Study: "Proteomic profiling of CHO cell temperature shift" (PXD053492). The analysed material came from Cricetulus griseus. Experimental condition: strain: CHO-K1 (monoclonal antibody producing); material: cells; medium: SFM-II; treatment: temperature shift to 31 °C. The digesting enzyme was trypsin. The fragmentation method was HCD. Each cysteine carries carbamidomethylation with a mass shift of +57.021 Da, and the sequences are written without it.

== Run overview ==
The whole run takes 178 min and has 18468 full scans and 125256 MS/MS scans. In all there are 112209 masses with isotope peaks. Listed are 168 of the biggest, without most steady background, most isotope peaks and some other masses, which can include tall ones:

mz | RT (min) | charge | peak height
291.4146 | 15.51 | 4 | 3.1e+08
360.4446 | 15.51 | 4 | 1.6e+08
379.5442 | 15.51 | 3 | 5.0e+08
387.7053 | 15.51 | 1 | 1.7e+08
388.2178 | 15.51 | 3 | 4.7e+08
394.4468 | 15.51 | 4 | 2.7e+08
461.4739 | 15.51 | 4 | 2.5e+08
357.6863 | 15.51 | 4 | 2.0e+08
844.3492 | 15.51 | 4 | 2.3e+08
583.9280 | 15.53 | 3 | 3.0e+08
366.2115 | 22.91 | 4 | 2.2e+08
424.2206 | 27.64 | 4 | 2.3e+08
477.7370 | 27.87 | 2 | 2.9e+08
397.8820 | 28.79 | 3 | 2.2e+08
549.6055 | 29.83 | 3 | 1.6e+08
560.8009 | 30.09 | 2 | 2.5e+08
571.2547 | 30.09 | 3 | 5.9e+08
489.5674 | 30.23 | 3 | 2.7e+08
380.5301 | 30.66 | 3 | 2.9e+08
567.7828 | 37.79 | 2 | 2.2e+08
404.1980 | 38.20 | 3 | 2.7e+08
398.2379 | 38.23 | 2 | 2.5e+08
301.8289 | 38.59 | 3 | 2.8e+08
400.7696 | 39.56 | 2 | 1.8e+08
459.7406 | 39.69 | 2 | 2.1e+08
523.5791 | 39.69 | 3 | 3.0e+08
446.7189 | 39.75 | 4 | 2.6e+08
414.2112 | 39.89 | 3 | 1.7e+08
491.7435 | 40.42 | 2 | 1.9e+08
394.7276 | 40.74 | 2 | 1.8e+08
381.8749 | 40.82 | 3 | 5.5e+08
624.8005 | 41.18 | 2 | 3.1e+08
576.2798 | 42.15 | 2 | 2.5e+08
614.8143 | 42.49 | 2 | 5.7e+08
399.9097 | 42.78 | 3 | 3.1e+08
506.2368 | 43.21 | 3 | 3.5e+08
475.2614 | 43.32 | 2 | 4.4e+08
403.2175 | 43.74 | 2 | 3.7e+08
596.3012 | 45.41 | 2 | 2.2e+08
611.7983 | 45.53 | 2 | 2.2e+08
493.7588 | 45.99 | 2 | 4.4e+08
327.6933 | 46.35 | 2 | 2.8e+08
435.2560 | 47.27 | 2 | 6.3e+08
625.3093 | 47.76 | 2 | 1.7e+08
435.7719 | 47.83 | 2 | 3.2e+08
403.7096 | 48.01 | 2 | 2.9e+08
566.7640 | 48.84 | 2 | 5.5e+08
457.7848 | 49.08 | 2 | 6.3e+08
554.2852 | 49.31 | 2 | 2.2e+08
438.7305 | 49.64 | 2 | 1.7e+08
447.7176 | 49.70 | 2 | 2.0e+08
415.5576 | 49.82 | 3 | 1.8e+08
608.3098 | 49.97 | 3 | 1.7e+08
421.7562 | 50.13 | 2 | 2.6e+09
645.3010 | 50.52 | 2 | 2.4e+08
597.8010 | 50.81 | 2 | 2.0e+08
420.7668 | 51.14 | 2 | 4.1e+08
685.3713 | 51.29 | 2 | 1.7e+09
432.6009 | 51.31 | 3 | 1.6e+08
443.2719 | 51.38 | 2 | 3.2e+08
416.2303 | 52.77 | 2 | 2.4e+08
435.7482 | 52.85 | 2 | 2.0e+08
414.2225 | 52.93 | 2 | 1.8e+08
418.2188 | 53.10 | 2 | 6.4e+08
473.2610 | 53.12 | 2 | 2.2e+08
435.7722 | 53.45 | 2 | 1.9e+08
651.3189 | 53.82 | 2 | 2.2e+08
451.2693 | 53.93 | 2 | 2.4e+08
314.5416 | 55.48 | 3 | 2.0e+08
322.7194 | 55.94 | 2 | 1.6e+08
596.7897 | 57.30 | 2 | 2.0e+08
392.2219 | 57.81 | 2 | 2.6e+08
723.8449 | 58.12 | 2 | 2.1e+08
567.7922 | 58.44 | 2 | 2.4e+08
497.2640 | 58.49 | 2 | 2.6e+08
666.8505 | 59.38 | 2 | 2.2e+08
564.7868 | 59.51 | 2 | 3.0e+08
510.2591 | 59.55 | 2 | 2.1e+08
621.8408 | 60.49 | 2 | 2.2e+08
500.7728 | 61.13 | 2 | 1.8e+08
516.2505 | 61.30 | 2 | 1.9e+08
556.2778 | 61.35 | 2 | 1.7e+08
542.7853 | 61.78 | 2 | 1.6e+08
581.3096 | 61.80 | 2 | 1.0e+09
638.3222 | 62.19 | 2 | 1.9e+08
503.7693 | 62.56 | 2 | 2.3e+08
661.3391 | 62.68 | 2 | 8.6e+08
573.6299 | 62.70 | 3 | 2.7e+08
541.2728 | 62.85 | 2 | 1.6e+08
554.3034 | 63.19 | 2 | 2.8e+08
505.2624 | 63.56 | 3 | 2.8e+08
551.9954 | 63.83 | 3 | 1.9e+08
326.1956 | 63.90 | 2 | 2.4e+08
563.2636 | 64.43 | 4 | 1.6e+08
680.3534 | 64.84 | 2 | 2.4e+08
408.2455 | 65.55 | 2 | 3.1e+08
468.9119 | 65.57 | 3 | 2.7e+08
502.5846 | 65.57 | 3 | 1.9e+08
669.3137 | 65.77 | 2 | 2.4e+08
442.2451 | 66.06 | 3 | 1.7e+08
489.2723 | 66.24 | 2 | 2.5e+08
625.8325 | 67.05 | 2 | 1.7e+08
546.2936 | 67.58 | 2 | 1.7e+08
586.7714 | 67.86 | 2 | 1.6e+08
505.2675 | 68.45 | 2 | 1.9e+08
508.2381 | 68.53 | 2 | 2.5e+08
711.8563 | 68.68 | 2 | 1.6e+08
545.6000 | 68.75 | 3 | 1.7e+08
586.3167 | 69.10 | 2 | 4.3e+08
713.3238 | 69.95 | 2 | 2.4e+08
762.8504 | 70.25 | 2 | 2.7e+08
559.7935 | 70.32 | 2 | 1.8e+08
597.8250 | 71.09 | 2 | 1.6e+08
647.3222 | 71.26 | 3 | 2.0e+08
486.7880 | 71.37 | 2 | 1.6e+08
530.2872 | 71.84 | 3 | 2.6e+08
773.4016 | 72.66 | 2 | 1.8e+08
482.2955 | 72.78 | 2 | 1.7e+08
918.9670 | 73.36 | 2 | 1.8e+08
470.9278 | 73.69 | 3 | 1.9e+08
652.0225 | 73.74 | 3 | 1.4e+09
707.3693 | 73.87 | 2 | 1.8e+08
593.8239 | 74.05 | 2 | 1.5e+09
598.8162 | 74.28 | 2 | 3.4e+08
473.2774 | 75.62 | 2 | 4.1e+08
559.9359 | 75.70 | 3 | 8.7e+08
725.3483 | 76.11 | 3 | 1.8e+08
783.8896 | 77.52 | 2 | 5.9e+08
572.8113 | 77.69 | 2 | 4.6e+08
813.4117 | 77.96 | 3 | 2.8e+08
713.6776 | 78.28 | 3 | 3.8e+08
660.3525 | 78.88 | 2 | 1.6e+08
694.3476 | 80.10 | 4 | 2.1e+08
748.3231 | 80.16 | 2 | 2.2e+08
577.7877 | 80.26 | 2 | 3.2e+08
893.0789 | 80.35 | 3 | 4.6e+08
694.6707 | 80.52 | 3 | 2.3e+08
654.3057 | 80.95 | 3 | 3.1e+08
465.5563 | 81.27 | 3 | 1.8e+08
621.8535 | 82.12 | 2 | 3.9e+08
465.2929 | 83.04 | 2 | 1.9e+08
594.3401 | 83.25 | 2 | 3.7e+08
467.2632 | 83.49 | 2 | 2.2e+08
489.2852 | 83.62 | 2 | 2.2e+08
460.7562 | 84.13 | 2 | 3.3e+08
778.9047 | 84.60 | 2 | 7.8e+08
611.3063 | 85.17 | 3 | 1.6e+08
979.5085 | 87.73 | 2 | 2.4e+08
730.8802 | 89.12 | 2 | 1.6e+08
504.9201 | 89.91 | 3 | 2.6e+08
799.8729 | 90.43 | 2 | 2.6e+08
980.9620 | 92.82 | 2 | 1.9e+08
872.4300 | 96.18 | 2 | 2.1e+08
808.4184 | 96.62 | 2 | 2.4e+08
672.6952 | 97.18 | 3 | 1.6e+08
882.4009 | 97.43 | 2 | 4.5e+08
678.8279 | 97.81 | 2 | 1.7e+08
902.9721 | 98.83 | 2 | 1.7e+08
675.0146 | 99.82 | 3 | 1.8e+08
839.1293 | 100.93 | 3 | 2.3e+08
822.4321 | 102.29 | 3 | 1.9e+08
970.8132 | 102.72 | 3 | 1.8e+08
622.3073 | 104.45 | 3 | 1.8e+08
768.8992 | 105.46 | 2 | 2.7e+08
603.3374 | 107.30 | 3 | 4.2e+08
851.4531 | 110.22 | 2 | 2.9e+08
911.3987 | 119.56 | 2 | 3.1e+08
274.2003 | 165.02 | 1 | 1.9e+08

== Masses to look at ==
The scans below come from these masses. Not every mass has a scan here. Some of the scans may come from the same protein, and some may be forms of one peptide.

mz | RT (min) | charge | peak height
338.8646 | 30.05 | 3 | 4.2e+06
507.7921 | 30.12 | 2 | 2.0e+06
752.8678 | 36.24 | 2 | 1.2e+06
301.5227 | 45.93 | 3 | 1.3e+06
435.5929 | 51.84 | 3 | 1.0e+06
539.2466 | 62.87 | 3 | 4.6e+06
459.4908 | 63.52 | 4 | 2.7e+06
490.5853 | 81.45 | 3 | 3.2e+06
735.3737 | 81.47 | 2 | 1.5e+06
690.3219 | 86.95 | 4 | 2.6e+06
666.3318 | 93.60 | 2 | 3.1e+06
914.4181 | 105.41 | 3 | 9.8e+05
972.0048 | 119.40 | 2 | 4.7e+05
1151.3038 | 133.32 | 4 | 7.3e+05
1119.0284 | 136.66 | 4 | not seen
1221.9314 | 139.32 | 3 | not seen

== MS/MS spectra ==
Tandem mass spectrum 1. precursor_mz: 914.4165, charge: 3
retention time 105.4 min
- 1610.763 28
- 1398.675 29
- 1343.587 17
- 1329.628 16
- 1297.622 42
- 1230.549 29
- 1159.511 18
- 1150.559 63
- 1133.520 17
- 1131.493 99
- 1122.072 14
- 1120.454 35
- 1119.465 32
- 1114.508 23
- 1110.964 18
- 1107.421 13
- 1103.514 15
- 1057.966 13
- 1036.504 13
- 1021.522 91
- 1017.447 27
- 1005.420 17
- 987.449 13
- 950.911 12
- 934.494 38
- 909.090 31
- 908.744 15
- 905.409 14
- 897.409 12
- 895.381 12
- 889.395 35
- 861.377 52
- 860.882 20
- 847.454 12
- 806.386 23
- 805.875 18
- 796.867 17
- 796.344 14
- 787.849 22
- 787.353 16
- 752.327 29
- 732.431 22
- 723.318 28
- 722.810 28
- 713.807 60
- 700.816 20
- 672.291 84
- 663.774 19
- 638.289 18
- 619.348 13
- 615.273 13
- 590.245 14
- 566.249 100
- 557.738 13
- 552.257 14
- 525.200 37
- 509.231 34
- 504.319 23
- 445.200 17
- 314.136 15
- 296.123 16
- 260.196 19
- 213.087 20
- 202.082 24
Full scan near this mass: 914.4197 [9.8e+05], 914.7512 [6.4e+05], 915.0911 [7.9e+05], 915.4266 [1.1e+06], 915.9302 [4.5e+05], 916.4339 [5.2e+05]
What it could be:
1. [-17.0265]-QFEHLNHQNPDTFESSDLDMLIK (0.99)
Fragment assignments:
| m/z | ion |
|---|---|
| 213.087 | internal PD |
| 260.196 | y2 |
| 296.123 | internal PDT-H2O |
| 314.136 | internal PDT |
| 445.200 | b7^2+ |
| 504.319 | y4 |
| 509.231 | b8^2+ |
| 525.200 | b4 |
| 557.738 | b9-NH3^2+ |
| 566.249 | b9^2+ |
| 590.245 | internal PDTFE |
| 619.348 | y5 |
| 638.289 | b5 |
| 663.774 | b11-NH3^2+ |
| 672.291 | b11^2+ |
| 713.807 | b12-H2O^2+ |
| 722.810 | b12^2+ |
| 723.318 | b12^2+ 13C |
| 732.431 | y6 |
| 752.327 | b6 |
| 787.353 | b13-H2O^2+ |
| 787.849 | b13-H2O^2+ 13C |
| 796.344 | b13^2+ |
| 796.867 | y14-H2O^2+ |
| 805.875 | y14^2+ |
| 847.454 | y7 |
| 860.882 | b14^2+ |
| 889.395 | b7 |
| 895.381 | b15-H2O^2+ |
| 908.744 | parent-NH3^3+ |
| 934.494 | y8 |
| 1005.420 | b17^2+ |
| 1017.447 | b8 |
| 1021.522 | y9 |
| 1110.964 | b19-NH3^2+ |
| 1119.465 | b19^2+ |
| 1131.493 | b9 |
| 1133.520 | y10-NH3 |
| 1150.559 | y10 |
| 1297.622 | y11 |
| 1343.587 | b11 |
| 1398.675 | y12 |
| 1610.763 | y14 |

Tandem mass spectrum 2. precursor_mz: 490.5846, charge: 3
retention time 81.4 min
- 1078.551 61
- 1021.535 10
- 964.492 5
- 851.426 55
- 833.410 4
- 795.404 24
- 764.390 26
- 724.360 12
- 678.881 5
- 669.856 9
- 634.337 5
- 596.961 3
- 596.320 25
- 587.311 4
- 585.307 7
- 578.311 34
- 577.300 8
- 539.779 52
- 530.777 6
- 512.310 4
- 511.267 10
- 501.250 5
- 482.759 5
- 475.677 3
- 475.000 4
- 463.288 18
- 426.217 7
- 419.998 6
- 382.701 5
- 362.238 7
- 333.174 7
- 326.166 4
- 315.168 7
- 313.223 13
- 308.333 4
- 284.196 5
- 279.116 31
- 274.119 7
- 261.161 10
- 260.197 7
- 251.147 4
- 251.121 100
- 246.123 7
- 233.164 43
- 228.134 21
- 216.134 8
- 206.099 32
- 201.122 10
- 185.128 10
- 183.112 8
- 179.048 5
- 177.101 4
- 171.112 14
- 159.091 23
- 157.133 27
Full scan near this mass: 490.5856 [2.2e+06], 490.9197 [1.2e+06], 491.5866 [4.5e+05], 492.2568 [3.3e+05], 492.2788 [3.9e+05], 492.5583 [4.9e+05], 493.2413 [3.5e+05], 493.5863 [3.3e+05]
What it could be:
1. MFIGGLSWDTSKK (0.99)
Fragment assignments:
| m/z | ion |
|---|---|
| 159.091 | immonium W |
| 171.112 | internal IG |
| 183.112 | internal LS-H2O |
| 201.122 | internal LS |
| 216.134 | internal SK |
| 228.134 | internal IGG |
| 233.164 | internal FI-CO |
| 246.123 | internal SW-CO |
| 251.121 | a2 |
| 261.161 | internal FI |
| 274.119 | internal SW |
| 279.116 | b2 |
| 315.168 | internal GGLS |
| 362.238 | y3 |
| 382.701 | y6^2+ |
| 426.217 | y7^2+ |
| 463.288 | y4 |
| 482.759 | y8^2+ |
| 511.267 | y9^2+ |
| 530.777 | y10-H2O^2+ |
| 539.779 | y10^2+ |
| 578.311 | y5 |
| 587.311 | y11-H2O^2+ |
| 596.320 | y11^2+ |
| 669.856 | y12^2+ |
| 764.390 | y6 |
| 833.410 | y7-H2O |
| 851.426 | y7 |
| 1021.535 | y9 |
| 1078.551 | y10 |

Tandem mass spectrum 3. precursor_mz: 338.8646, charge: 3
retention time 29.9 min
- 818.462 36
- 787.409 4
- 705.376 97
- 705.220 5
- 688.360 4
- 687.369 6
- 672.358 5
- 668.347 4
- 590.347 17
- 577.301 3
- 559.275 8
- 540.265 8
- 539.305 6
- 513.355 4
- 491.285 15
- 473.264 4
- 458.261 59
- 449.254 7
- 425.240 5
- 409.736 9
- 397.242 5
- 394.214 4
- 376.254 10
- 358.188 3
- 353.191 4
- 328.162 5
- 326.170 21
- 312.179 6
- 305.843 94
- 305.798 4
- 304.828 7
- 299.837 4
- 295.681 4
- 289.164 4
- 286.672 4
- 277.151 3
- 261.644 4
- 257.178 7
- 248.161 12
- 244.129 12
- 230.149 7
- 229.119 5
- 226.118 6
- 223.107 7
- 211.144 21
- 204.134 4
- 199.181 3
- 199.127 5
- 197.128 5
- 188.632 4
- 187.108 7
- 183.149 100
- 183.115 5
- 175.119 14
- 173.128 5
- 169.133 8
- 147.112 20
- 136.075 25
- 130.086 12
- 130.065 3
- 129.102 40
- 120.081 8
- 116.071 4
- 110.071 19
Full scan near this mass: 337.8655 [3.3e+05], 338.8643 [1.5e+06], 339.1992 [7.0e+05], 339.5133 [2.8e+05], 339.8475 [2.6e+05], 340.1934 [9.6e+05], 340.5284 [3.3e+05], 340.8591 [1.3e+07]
What it could be:
1. VPIDVDKTK (0.99)
Fragment assignments:
| m/z | ion |
|---|---|
| 116.071 | y2-NH3^2+ |
| 129.102 | y1-H2O |
| 130.086 | y1-NH3 |
| 147.112 | y1 |
| 169.133 | a2 |
| 183.149 | internal PI-CO |
| 188.632 | y3^2+ |
| 197.128 | b2 |
| 211.144 | internal PI |
| 229.119 | internal ID |
| 230.149 | y2-H2O |
| 244.129 | internal DK |
| 248.161 | y2 |
| 286.672 | y5-H2O^2+ |
| 295.681 | y5^2+ |
| 305.843 | y8^3+ |
| 326.170 | internal PID |
| 353.191 | y6^2+ |
| 376.254 | y3 |
| 397.242 | a4 |
| 409.736 | y7^2+ |
| 425.240 | b4 |
| 449.254 | y8-H2O^2+ |
| 458.261 | y8^2+ |
| 473.264 | y4-H2O |
| 491.285 | y4 |
| 540.265 | internal PIDVD |
| 590.347 | y5 |
| 687.369 | y6-H2O |
| 688.360 | y6-NH3 |
| 705.376 | y6 |
| 818.462 | y7 |

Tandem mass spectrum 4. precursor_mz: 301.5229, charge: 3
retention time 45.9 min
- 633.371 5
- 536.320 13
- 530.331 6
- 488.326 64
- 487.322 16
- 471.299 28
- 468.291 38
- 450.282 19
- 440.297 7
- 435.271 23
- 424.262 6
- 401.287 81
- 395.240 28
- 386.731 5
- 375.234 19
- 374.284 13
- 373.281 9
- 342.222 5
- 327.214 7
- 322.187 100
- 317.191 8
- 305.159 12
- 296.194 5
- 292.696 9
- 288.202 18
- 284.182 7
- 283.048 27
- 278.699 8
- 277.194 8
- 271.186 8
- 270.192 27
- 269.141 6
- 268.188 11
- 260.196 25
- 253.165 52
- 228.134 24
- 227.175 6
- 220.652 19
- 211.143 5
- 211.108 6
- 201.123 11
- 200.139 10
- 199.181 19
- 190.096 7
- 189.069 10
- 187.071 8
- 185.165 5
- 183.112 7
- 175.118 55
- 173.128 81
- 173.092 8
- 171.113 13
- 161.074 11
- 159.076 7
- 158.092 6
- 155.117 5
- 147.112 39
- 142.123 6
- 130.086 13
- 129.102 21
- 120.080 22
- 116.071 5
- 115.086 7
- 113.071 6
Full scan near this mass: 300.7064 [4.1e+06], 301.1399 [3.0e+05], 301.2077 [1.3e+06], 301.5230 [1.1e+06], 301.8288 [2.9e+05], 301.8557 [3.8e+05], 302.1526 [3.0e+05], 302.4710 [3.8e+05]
What it could be:
1. LRPTLFR (0.99)
Fragment assignments:
| m/z | ion |
|---|---|
| 120.080 | immonium F |
| 158.092 | y1-NH3 |
| 175.118 | y1 |
| 253.165 | b2-NH3 |
| 270.192 | b2 |
| 305.159 | y2-NH3 |
| 317.191 | y5^2+ |
| 322.187 | y2 |
| 395.240 | y6^2+ |
| 435.271 | y3 |
| 440.297 | a4 |
| 450.282 | b4-H2O |
| 468.291 | b4 |
| 536.320 | y4 |
| 633.371 | y5 |

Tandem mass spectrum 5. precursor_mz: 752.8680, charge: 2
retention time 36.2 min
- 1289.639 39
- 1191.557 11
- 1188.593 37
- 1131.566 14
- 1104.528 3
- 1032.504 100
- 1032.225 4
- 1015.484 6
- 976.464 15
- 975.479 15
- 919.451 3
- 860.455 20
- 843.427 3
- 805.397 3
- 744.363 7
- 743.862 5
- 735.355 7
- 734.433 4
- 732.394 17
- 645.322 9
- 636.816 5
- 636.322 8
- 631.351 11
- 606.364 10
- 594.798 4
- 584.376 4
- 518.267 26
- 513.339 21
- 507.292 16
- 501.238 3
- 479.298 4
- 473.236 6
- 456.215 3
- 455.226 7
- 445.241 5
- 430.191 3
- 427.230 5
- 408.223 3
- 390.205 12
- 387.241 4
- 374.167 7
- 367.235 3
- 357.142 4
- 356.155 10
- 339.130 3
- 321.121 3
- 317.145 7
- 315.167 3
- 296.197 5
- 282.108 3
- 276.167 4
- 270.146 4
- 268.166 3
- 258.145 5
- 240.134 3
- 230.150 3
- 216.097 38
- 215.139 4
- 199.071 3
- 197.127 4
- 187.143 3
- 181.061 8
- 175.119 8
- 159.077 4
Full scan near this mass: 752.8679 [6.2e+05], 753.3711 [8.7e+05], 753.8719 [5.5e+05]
What it could be:
1. SQTGVGDQTIQNTR (0.99)
Fragment assignments:
| m/z | ion |
|---|---|
| 159.077 | internal TG |
| 175.119 | y1 |
| 187.143 | internal TI-CO |
| 197.127 | internal TI-H2O |
| 199.071 | b2-NH3 |
| 215.139 | internal TI |
| 216.097 | b2 |
| 240.134 | internal TGV-H2O |
| 258.145 | internal TGV |
| 276.167 | y2 |
| 315.167 | internal TGVG |
| 317.145 | b3 |
| 356.155 | b4-H2O |
| 357.142 | b4-NH3 |
| 374.167 | b4 |
| 390.205 | y3 |
| 445.241 | a5 |
| 455.226 | b5-H2O |
| 456.215 | b5-NH3 |
| 473.236 | b5 |
| 501.238 | y4-NH3 |
| 518.267 | y4 |
| 594.798 | y11^2+ |
| 631.351 | y5 |
| 636.322 | y12-H2O^2+ |
| 636.816 | y12-NH3^2+ |
| 645.322 | y12^2+ |
| 732.394 | y6 |
| 743.862 | parent-H2O^2+ |
| 744.363 | parent-NH3^2+ |
| 843.427 | y7-NH3 |
| 860.455 | y7 |
| 975.479 | y8 |
| 1015.484 | y9-NH3 |
| 1032.504 | y9 |
| 1131.566 | y10 |
| 1188.593 | y11 |
| 1289.639 | y12 |

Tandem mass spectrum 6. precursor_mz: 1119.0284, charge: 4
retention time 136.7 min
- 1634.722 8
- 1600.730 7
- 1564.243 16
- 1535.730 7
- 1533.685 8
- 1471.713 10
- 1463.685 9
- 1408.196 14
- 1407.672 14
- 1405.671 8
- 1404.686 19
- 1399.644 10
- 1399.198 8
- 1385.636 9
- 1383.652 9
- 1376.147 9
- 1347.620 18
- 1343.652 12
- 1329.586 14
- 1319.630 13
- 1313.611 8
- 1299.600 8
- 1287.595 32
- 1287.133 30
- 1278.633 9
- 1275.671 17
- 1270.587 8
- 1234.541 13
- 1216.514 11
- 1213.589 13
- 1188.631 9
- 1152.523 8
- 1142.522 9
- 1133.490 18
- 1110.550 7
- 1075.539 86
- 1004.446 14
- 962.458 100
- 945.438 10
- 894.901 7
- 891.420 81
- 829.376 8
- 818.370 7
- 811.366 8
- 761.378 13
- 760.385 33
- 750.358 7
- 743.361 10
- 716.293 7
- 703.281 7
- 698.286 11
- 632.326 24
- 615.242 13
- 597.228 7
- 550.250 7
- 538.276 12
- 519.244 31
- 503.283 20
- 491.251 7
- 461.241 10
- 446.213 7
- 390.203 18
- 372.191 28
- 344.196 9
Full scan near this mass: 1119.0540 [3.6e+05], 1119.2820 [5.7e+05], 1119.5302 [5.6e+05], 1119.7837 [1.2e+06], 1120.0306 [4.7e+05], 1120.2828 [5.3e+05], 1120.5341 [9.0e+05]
What it could be:
1. EFLEPDSWETLGQQQ[-17.0265]LFTEEELKEYESIIAM[+15.9949]QENELK (0.10)
2. EFLEPDSWETLGQ[-17.0265]QQLFTEEELKEYESIIAM[+15.9949]QENELK (0.10)
3. EFLEPDSWETLGQQ[-17.0265]QLFTEEELKEYESIIAM[+15.9949]QENELK (0.10)
The site of the modification is ambiguous.
Fragment assignments for the leading candidate:
| m/z | ion |
|---|---|
| 372.191 | b3-H2O |
| 390.203 | b3 |
| 491.251 | a4 |
| 503.283 | y4 |
| 519.244 | b4 |
| 550.250 | internal KEYE |
| 615.242 | internal PDSWE |
| 632.326 | y5 |
| 716.293 | internal PDSWET |
| 743.361 | y6-NH3 |
| 760.385 | y6 |
| 818.370 | b7 |
| 1004.446 | b8 |
| 1133.490 | b9 |
| 1216.514 | b10-H2O |
| 1234.541 | b10 |
| 1329.586 | b11-H2O |
| 1347.620 | b11 |
| 1399.644 | y35^3+ |

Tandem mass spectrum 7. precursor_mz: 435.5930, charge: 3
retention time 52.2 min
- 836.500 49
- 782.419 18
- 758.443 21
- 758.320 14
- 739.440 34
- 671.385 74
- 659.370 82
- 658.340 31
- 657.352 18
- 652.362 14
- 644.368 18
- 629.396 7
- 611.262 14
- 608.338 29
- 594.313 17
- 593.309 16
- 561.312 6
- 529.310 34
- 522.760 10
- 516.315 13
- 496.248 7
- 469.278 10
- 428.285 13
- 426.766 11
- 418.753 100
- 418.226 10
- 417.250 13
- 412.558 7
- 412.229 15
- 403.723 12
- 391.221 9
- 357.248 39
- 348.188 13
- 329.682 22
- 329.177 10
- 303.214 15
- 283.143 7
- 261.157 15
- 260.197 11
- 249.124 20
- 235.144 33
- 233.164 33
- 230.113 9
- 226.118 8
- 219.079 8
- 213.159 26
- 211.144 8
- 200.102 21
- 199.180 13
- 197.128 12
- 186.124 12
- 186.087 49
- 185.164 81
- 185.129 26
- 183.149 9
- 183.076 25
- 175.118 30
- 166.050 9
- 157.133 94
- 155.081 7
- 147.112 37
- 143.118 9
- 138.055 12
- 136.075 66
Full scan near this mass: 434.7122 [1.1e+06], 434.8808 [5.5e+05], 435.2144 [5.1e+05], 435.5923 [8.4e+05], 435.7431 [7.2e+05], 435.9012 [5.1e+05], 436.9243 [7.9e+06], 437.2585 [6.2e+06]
What it could be:
1. AIANVPPIPEKR (0.99)
Fragment assignments:
| m/z | ion |
|---|---|
| 157.133 | a2 |
| 175.118 | y1 |
| 185.129 | b2 |
| 303.214 | y2 |
| 418.753 | y7^2+ |
| 469.278 | b5 |
| 529.310 | y4 |
| 739.440 | y6 |
| 836.500 | y7 |

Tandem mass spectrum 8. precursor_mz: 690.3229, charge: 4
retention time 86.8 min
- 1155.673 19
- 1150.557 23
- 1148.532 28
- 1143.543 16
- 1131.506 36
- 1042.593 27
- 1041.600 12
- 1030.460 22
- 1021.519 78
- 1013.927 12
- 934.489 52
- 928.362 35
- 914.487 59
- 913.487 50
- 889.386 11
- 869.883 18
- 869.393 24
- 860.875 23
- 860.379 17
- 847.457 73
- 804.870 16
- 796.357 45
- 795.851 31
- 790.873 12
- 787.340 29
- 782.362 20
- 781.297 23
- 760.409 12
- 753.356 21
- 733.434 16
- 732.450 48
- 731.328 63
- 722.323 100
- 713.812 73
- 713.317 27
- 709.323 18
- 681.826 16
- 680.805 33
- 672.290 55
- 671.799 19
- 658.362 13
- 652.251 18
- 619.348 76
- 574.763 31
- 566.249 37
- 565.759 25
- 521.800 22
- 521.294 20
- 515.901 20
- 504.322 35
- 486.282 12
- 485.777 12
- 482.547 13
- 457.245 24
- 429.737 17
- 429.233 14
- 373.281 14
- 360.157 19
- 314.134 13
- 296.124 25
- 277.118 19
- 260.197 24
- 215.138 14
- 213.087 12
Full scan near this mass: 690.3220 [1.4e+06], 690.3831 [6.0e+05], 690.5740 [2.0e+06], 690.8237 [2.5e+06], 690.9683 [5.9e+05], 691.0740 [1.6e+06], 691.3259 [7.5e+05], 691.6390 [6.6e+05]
Against scan 1, this peptide measures about 17.03 Da heavier. The peaks in common include scan 1's y2, y4, y5, y7, y8, y9 and y10. Moved by the same mass, divided by the ion's charge: that scan's b9 to 1148.532, b9^2+ to 574.763, b11^2+ to 680.805, b12^2+ to 731.328, b13^2+ to 804.870.
What it could be:
1. QFEHLNHQNPDTFESSDLDMLIK (0.99)
Fragment assignments:
| m/z | ion |
|---|---|
| 213.087 | internal PD |
| 260.197 | y2 |
| 277.118 | internal FE |
| 296.124 | internal PDT-H2O |
| 314.134 | internal PDT |
| 360.157 | internal LDM |
| 373.281 | y3 |
| 504.322 | y4 |
| 565.759 | b9-H2O^2+ |
| 566.249 | b9-NH3^2+ |
| 574.763 | b9^2+ |
| 619.348 | y5 |
| 671.799 | b11-H2O^2+ |
| 672.290 | b11-NH3^2+ |
| 680.805 | b11^2+ |
| 722.323 | b12-H2O^2+ |
| 731.328 | b12^2+ |
| 795.851 | b13-H2O^2+ |
| 796.357 | b13-NH3^2+ |
| 804.870 | b13^2+ |
| 847.457 | y7 |
| 860.379 | b14-H2O^2+ |
| 860.875 | b14-NH3^2+ |
| 889.386 | b7-NH3 |
| 934.489 | y8 |
| 1013.927 | b17^2+ |
| 1021.519 | y9 |
| 1131.506 | b9-NH3 |
| 1148.532 | b9 |
| 1150.557 | y10 |
Apparently also in the isolation window: THNSALEYNIFEGMECR (3+), giving y5 652.251, b7 753.356, y6 781.297, y7 928.362, b9 1030.460, b10 1143.543

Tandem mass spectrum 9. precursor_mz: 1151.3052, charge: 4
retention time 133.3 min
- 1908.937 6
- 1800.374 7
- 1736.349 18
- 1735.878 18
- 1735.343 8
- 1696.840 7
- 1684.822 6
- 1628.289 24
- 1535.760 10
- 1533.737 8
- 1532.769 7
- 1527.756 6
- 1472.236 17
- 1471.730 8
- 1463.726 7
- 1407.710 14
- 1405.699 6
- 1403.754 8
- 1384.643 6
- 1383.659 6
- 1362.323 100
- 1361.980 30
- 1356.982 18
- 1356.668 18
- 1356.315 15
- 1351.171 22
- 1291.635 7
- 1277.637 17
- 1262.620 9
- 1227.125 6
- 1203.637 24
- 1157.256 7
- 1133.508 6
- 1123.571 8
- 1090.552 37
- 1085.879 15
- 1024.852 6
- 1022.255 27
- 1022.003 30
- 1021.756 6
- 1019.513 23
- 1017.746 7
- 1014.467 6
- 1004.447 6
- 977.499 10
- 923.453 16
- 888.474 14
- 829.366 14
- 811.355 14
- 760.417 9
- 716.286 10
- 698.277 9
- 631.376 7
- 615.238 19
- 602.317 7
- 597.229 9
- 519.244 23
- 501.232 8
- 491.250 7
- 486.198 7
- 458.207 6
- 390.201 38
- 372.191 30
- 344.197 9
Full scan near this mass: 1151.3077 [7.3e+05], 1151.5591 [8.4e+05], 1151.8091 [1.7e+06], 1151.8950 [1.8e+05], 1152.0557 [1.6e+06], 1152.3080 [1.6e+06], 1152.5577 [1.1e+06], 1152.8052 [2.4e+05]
What it could be:
1. EFLEPDSWETLGQQQLFTEEELKEYESIIAMQENELKK (0.99)
Fragment assignments:
| m/z | ion |
|---|---|
| 372.191 | b3-H2O |
| 390.201 | b3 |
| 486.198 | internal PDSW |
| 491.250 | a4 |
| 501.232 | b4-H2O |
| 519.244 | b4 |
| 602.317 | y10^2+ |
| 615.238 | internal PDSWE |
| 631.376 | y5 |
| 716.286 | internal PDSWET |
| 760.417 | y6 |
| 888.474 | y7 |
| 1004.447 | b8 |
| 1019.513 | y8 |
| 1085.879 | y27^3+ |
| 1090.552 | y9 |
| 1123.571 | y28^3+ |
| 1157.256 | y29^3+ |
| 1203.637 | y10 |
| 1227.125 | y20^2+ |
| 1277.637 | y21^2+ |
| 1351.171 | y22^2+ |
| 1361.980 | y34^3+ |
| 1362.323 | y34^3+ 13C |
| 1403.754 | y12 |
| 1407.710 | y23^2+ |
| 1471.730 | y24^2+ |
| 1472.236 | y24^2+ 13C |
| 1532.769 | y13 |
| 1535.760 | y25^2+ |
| 1628.289 | y27^2+ |
| 1684.822 | y28^2+ |
| 1735.343 | y29^2+ |

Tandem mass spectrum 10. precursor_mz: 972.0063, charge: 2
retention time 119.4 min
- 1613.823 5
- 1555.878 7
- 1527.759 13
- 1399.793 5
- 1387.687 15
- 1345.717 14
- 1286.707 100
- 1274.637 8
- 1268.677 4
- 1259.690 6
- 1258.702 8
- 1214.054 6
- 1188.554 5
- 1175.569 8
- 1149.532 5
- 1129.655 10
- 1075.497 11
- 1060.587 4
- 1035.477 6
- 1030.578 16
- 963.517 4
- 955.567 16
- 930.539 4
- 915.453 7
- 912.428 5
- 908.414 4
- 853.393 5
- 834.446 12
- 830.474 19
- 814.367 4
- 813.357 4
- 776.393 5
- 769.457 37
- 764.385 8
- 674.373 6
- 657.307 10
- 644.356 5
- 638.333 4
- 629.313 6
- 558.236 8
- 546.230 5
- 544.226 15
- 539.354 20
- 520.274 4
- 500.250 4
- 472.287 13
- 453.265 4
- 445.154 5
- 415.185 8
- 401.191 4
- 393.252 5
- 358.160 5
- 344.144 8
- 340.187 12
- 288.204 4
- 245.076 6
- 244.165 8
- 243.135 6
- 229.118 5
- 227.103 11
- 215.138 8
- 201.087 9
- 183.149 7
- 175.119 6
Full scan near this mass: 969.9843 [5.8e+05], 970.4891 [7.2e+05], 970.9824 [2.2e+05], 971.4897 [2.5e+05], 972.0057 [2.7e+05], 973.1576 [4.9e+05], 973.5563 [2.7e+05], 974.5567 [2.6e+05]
What it could be:
1. AEVDELPSFSVPSLPLSR (0.99)
Fragment assignments:
| m/z | ion |
|---|---|
| 175.119 | y1 |
| 201.087 | b2 |
| 340.187 | internal ELP |
| 344.144 | internal EVD |
| 358.160 | internal DEL |
| 415.185 | b4 |
| 472.287 | y4 |
| 544.226 | b5 |
| 629.313 | a6 |
| 657.307 | b6 |
| 769.457 | y7 |
| 1075.497 | b10 |
| 1286.707 | y12 |
| 1399.793 | y13 |

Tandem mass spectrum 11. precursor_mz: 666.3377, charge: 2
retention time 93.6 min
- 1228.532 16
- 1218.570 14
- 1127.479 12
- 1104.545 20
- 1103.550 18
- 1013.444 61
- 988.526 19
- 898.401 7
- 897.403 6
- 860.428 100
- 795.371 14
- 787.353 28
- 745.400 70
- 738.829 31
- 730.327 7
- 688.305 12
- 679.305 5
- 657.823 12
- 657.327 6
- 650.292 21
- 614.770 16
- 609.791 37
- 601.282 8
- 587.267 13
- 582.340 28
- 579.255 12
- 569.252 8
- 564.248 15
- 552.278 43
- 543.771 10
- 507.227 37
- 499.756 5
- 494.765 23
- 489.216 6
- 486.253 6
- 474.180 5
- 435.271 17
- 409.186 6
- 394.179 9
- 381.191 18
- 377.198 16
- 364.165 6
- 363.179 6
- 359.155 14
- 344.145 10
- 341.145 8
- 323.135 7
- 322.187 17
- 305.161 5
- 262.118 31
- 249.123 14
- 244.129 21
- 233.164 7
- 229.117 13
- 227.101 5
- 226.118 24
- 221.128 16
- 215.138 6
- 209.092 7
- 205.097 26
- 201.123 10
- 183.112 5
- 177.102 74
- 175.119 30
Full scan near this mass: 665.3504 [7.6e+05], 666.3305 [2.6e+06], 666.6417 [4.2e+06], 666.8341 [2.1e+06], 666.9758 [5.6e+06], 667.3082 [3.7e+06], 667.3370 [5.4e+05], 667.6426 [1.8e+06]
What it could be:
1. EVDKEPMTLNR (0.90)
Fragment assignments:
| m/z | ion |
|---|---|
| 175.119 | y1 |
| 201.123 | a2 |
| 229.117 | b2 |
| 344.145 | b3 |
| 486.253 | y8-NH3^2+ |
| 494.765 | y8^2+ |
| 552.278 | y9^2+ |
| 601.282 | b5 |
| 657.327 | parent-H2O^2+ |
| 657.823 | parent-NH3^2+ |
| 860.428 | y7 |
| 988.526 | y8 |
| 1103.550 | y9 |
| 1104.545 | y9 13C |
Apparently also in the isolation window: GFGFITFTNPEHASDAMR (3+), giving b2 205.097, b3 262.118, y3 377.198, b4 409.186, y5 579.255, y6 650.292, y7 787.353, y9 1013.444, y11 1228.532

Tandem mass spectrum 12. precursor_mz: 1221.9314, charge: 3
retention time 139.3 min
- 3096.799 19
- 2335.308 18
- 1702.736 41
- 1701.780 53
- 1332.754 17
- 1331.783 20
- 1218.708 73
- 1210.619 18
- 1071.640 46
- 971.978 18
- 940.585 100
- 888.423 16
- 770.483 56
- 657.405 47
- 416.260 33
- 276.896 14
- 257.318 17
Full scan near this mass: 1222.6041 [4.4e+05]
What it could be:
1. EVNLQDIKEDLECDPEESSTLFMGILIQGLAR with an M+1 precursor (0.70)
2. EVN[+0.9840]LQDIKEDLECDPEESSTLFMGILIQGLAR (0.15)
Either deamidation, or the instrument picked a heavier isotope.
Fragment assignments for the leading candidate:
| m/z | ion |
|---|---|
| 416.260 | y4 |
| 657.405 | y6 |
| 770.483 | y7 |
| 940.585 | y9 |
| 1071.640 | y10 |
| 1218.708 | y11 |
| 1331.783 | y12 |
| 1701.780 | b14 |

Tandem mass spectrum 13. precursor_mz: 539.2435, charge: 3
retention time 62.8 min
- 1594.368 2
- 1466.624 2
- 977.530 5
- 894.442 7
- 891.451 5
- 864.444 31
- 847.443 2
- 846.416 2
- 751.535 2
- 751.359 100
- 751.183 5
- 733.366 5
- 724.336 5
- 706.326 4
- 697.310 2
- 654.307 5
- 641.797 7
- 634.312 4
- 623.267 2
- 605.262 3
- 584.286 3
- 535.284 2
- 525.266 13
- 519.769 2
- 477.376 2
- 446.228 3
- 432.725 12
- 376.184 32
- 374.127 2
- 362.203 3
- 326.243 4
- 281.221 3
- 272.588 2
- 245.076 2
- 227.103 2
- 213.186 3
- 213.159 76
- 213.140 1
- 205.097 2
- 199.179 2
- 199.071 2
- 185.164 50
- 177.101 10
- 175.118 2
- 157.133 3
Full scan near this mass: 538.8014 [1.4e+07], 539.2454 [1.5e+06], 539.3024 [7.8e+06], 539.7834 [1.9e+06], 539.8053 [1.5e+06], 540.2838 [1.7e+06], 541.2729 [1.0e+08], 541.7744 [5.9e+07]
What it could be:
1. GFEDEFGTVSDKER (0.90)
Fragment assignments:
| m/z | ion |
|---|---|
| 175.118 | y1 |
| 177.101 | a2 |
| 205.097 | b2 |
| 446.228 | y8^2+ |
| 519.769 | y9^2+ |
| 584.286 | y10^2+ |
| 634.312 | y5 |
| 641.797 | y11^2+ |
| 697.310 | y12-H2O^2+ |
| 706.326 | y12^2+ |
| 891.451 | y8 |

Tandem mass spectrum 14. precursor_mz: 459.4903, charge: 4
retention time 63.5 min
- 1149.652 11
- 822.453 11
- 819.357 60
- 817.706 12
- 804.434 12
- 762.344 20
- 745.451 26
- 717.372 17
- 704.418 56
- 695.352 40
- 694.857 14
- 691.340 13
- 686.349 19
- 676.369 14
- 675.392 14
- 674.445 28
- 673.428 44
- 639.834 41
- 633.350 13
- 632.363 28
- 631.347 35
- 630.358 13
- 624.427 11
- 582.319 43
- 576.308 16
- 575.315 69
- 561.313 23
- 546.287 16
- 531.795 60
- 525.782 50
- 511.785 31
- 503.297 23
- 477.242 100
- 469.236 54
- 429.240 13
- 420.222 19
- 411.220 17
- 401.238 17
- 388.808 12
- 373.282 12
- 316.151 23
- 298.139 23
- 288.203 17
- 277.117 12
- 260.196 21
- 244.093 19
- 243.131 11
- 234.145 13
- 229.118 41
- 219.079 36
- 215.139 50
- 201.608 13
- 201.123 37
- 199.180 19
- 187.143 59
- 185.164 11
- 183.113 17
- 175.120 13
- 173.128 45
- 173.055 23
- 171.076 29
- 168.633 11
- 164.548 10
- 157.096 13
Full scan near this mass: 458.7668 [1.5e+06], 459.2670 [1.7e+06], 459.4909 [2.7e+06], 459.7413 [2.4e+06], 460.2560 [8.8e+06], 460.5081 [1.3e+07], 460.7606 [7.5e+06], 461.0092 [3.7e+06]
What it could be:
1. LDSLQDTGMNHHLLLK (0.99)
Fragment assignments:
| m/z | ion |
|---|---|
| 187.143 | y3^2+ |
| 201.123 | a2 |
| 229.118 | b2 |
| 260.196 | y2 |
| 298.139 | b3-H2O |
| 316.151 | b3 |
| 373.282 | y3 |
| 401.238 | a4 |
| 411.220 | b4-H2O |
| 429.240 | b4 |
| 503.297 | y8^2+ |
| 531.795 | y9^2+ |
| 582.319 | y10^2+ |
| 639.834 | y11^2+ |
| 694.857 | y12-H2O^2+ |
| 695.352 | y12-NH3^2+ |

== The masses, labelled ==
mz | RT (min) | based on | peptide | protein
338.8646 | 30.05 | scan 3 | VPIDVDKTK | Nucleobindin 2 (A0A8C2LRY5)
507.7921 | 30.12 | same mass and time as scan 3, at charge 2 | VPIDVDKTK | Nucleobindin 2 (A0A8C2LRY5)
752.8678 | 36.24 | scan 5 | SQTGVGDQTIQNTR | Exoc4
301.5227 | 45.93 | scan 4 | LRPTLFR | ADP-ribosylation factor-binding protein GGA2 isoform X4 (A0A8C2MHD1)
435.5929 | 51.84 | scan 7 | AIANVPPIPEKR | Crnkl1
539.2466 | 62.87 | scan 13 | GFEDEFGTVSDKER | Crnkl1
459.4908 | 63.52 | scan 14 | LDSLQDTGMNHHLLLK | Nucleobindin 2 (A0A8C2LRY5)
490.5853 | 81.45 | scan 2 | MFIGGLSWDTSKK | Hnrnpdl
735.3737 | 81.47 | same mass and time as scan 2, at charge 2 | MFIGGLSWDTSKK | Hnrnpdl
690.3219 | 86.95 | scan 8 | QFEHLNHQNPDTFESSDLDMLIK | Nucleobindin 2 (A0A8C2LRY5)
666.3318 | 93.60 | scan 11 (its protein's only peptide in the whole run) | EVDKEPMTLNR | Rnf168 (rests on one peptide)
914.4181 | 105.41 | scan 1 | [-17.0265]-QFEHLNHQNPDTFESSDLDMLIK | Nucleobindin 2 (A0A8C2LRY5)
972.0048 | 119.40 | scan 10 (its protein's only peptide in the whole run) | AEVDELPSFSVPSLPLSR | Protoheme IX farnesyltransferase, mitochondrial (A0A8C2QMP7) (rests on one peptide)
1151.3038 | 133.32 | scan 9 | EFLEPDSWETLGQQQLFTEEELKEYESIIAMQENELKK | Nucleobindin 2 (A0A8C2LRY5)
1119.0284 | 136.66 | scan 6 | EFLEPDSWETLGQQQ[-17.0265]LFTEEELKEYESIIAM[+15.9949]QENELK (only a guess) | Nucleobindin 2 (A0A8C2LRY5), if the peptide is right
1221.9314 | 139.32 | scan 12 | EVNLQDIKEDLECDPEESSTLFMGILIQGLAR with an M+1 precursor (uncertain) | Exoc4

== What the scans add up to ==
- Scans 1, 3, 8, 9 and 14: 4 peptides of Nucleobindin 2 (A0A8C2LRY5). These scans cover residues 25-33, 122-160 and 326-363 of its 420 residues. Scan 6 may belong here too.
- Scans 5 and 12: 2 peptides of Exocyst complex component Sec8 (Exoc4, A0A8C2M746). These scans cover residues 258-289 and 936-949 of its 975 residues.
- Scans 7 and 13: 2 peptides of Crooked neck-like protein 1 (Crnkl1, G3GVV2). These scans cover residues 356-367 and 599-612 of its 690 residues.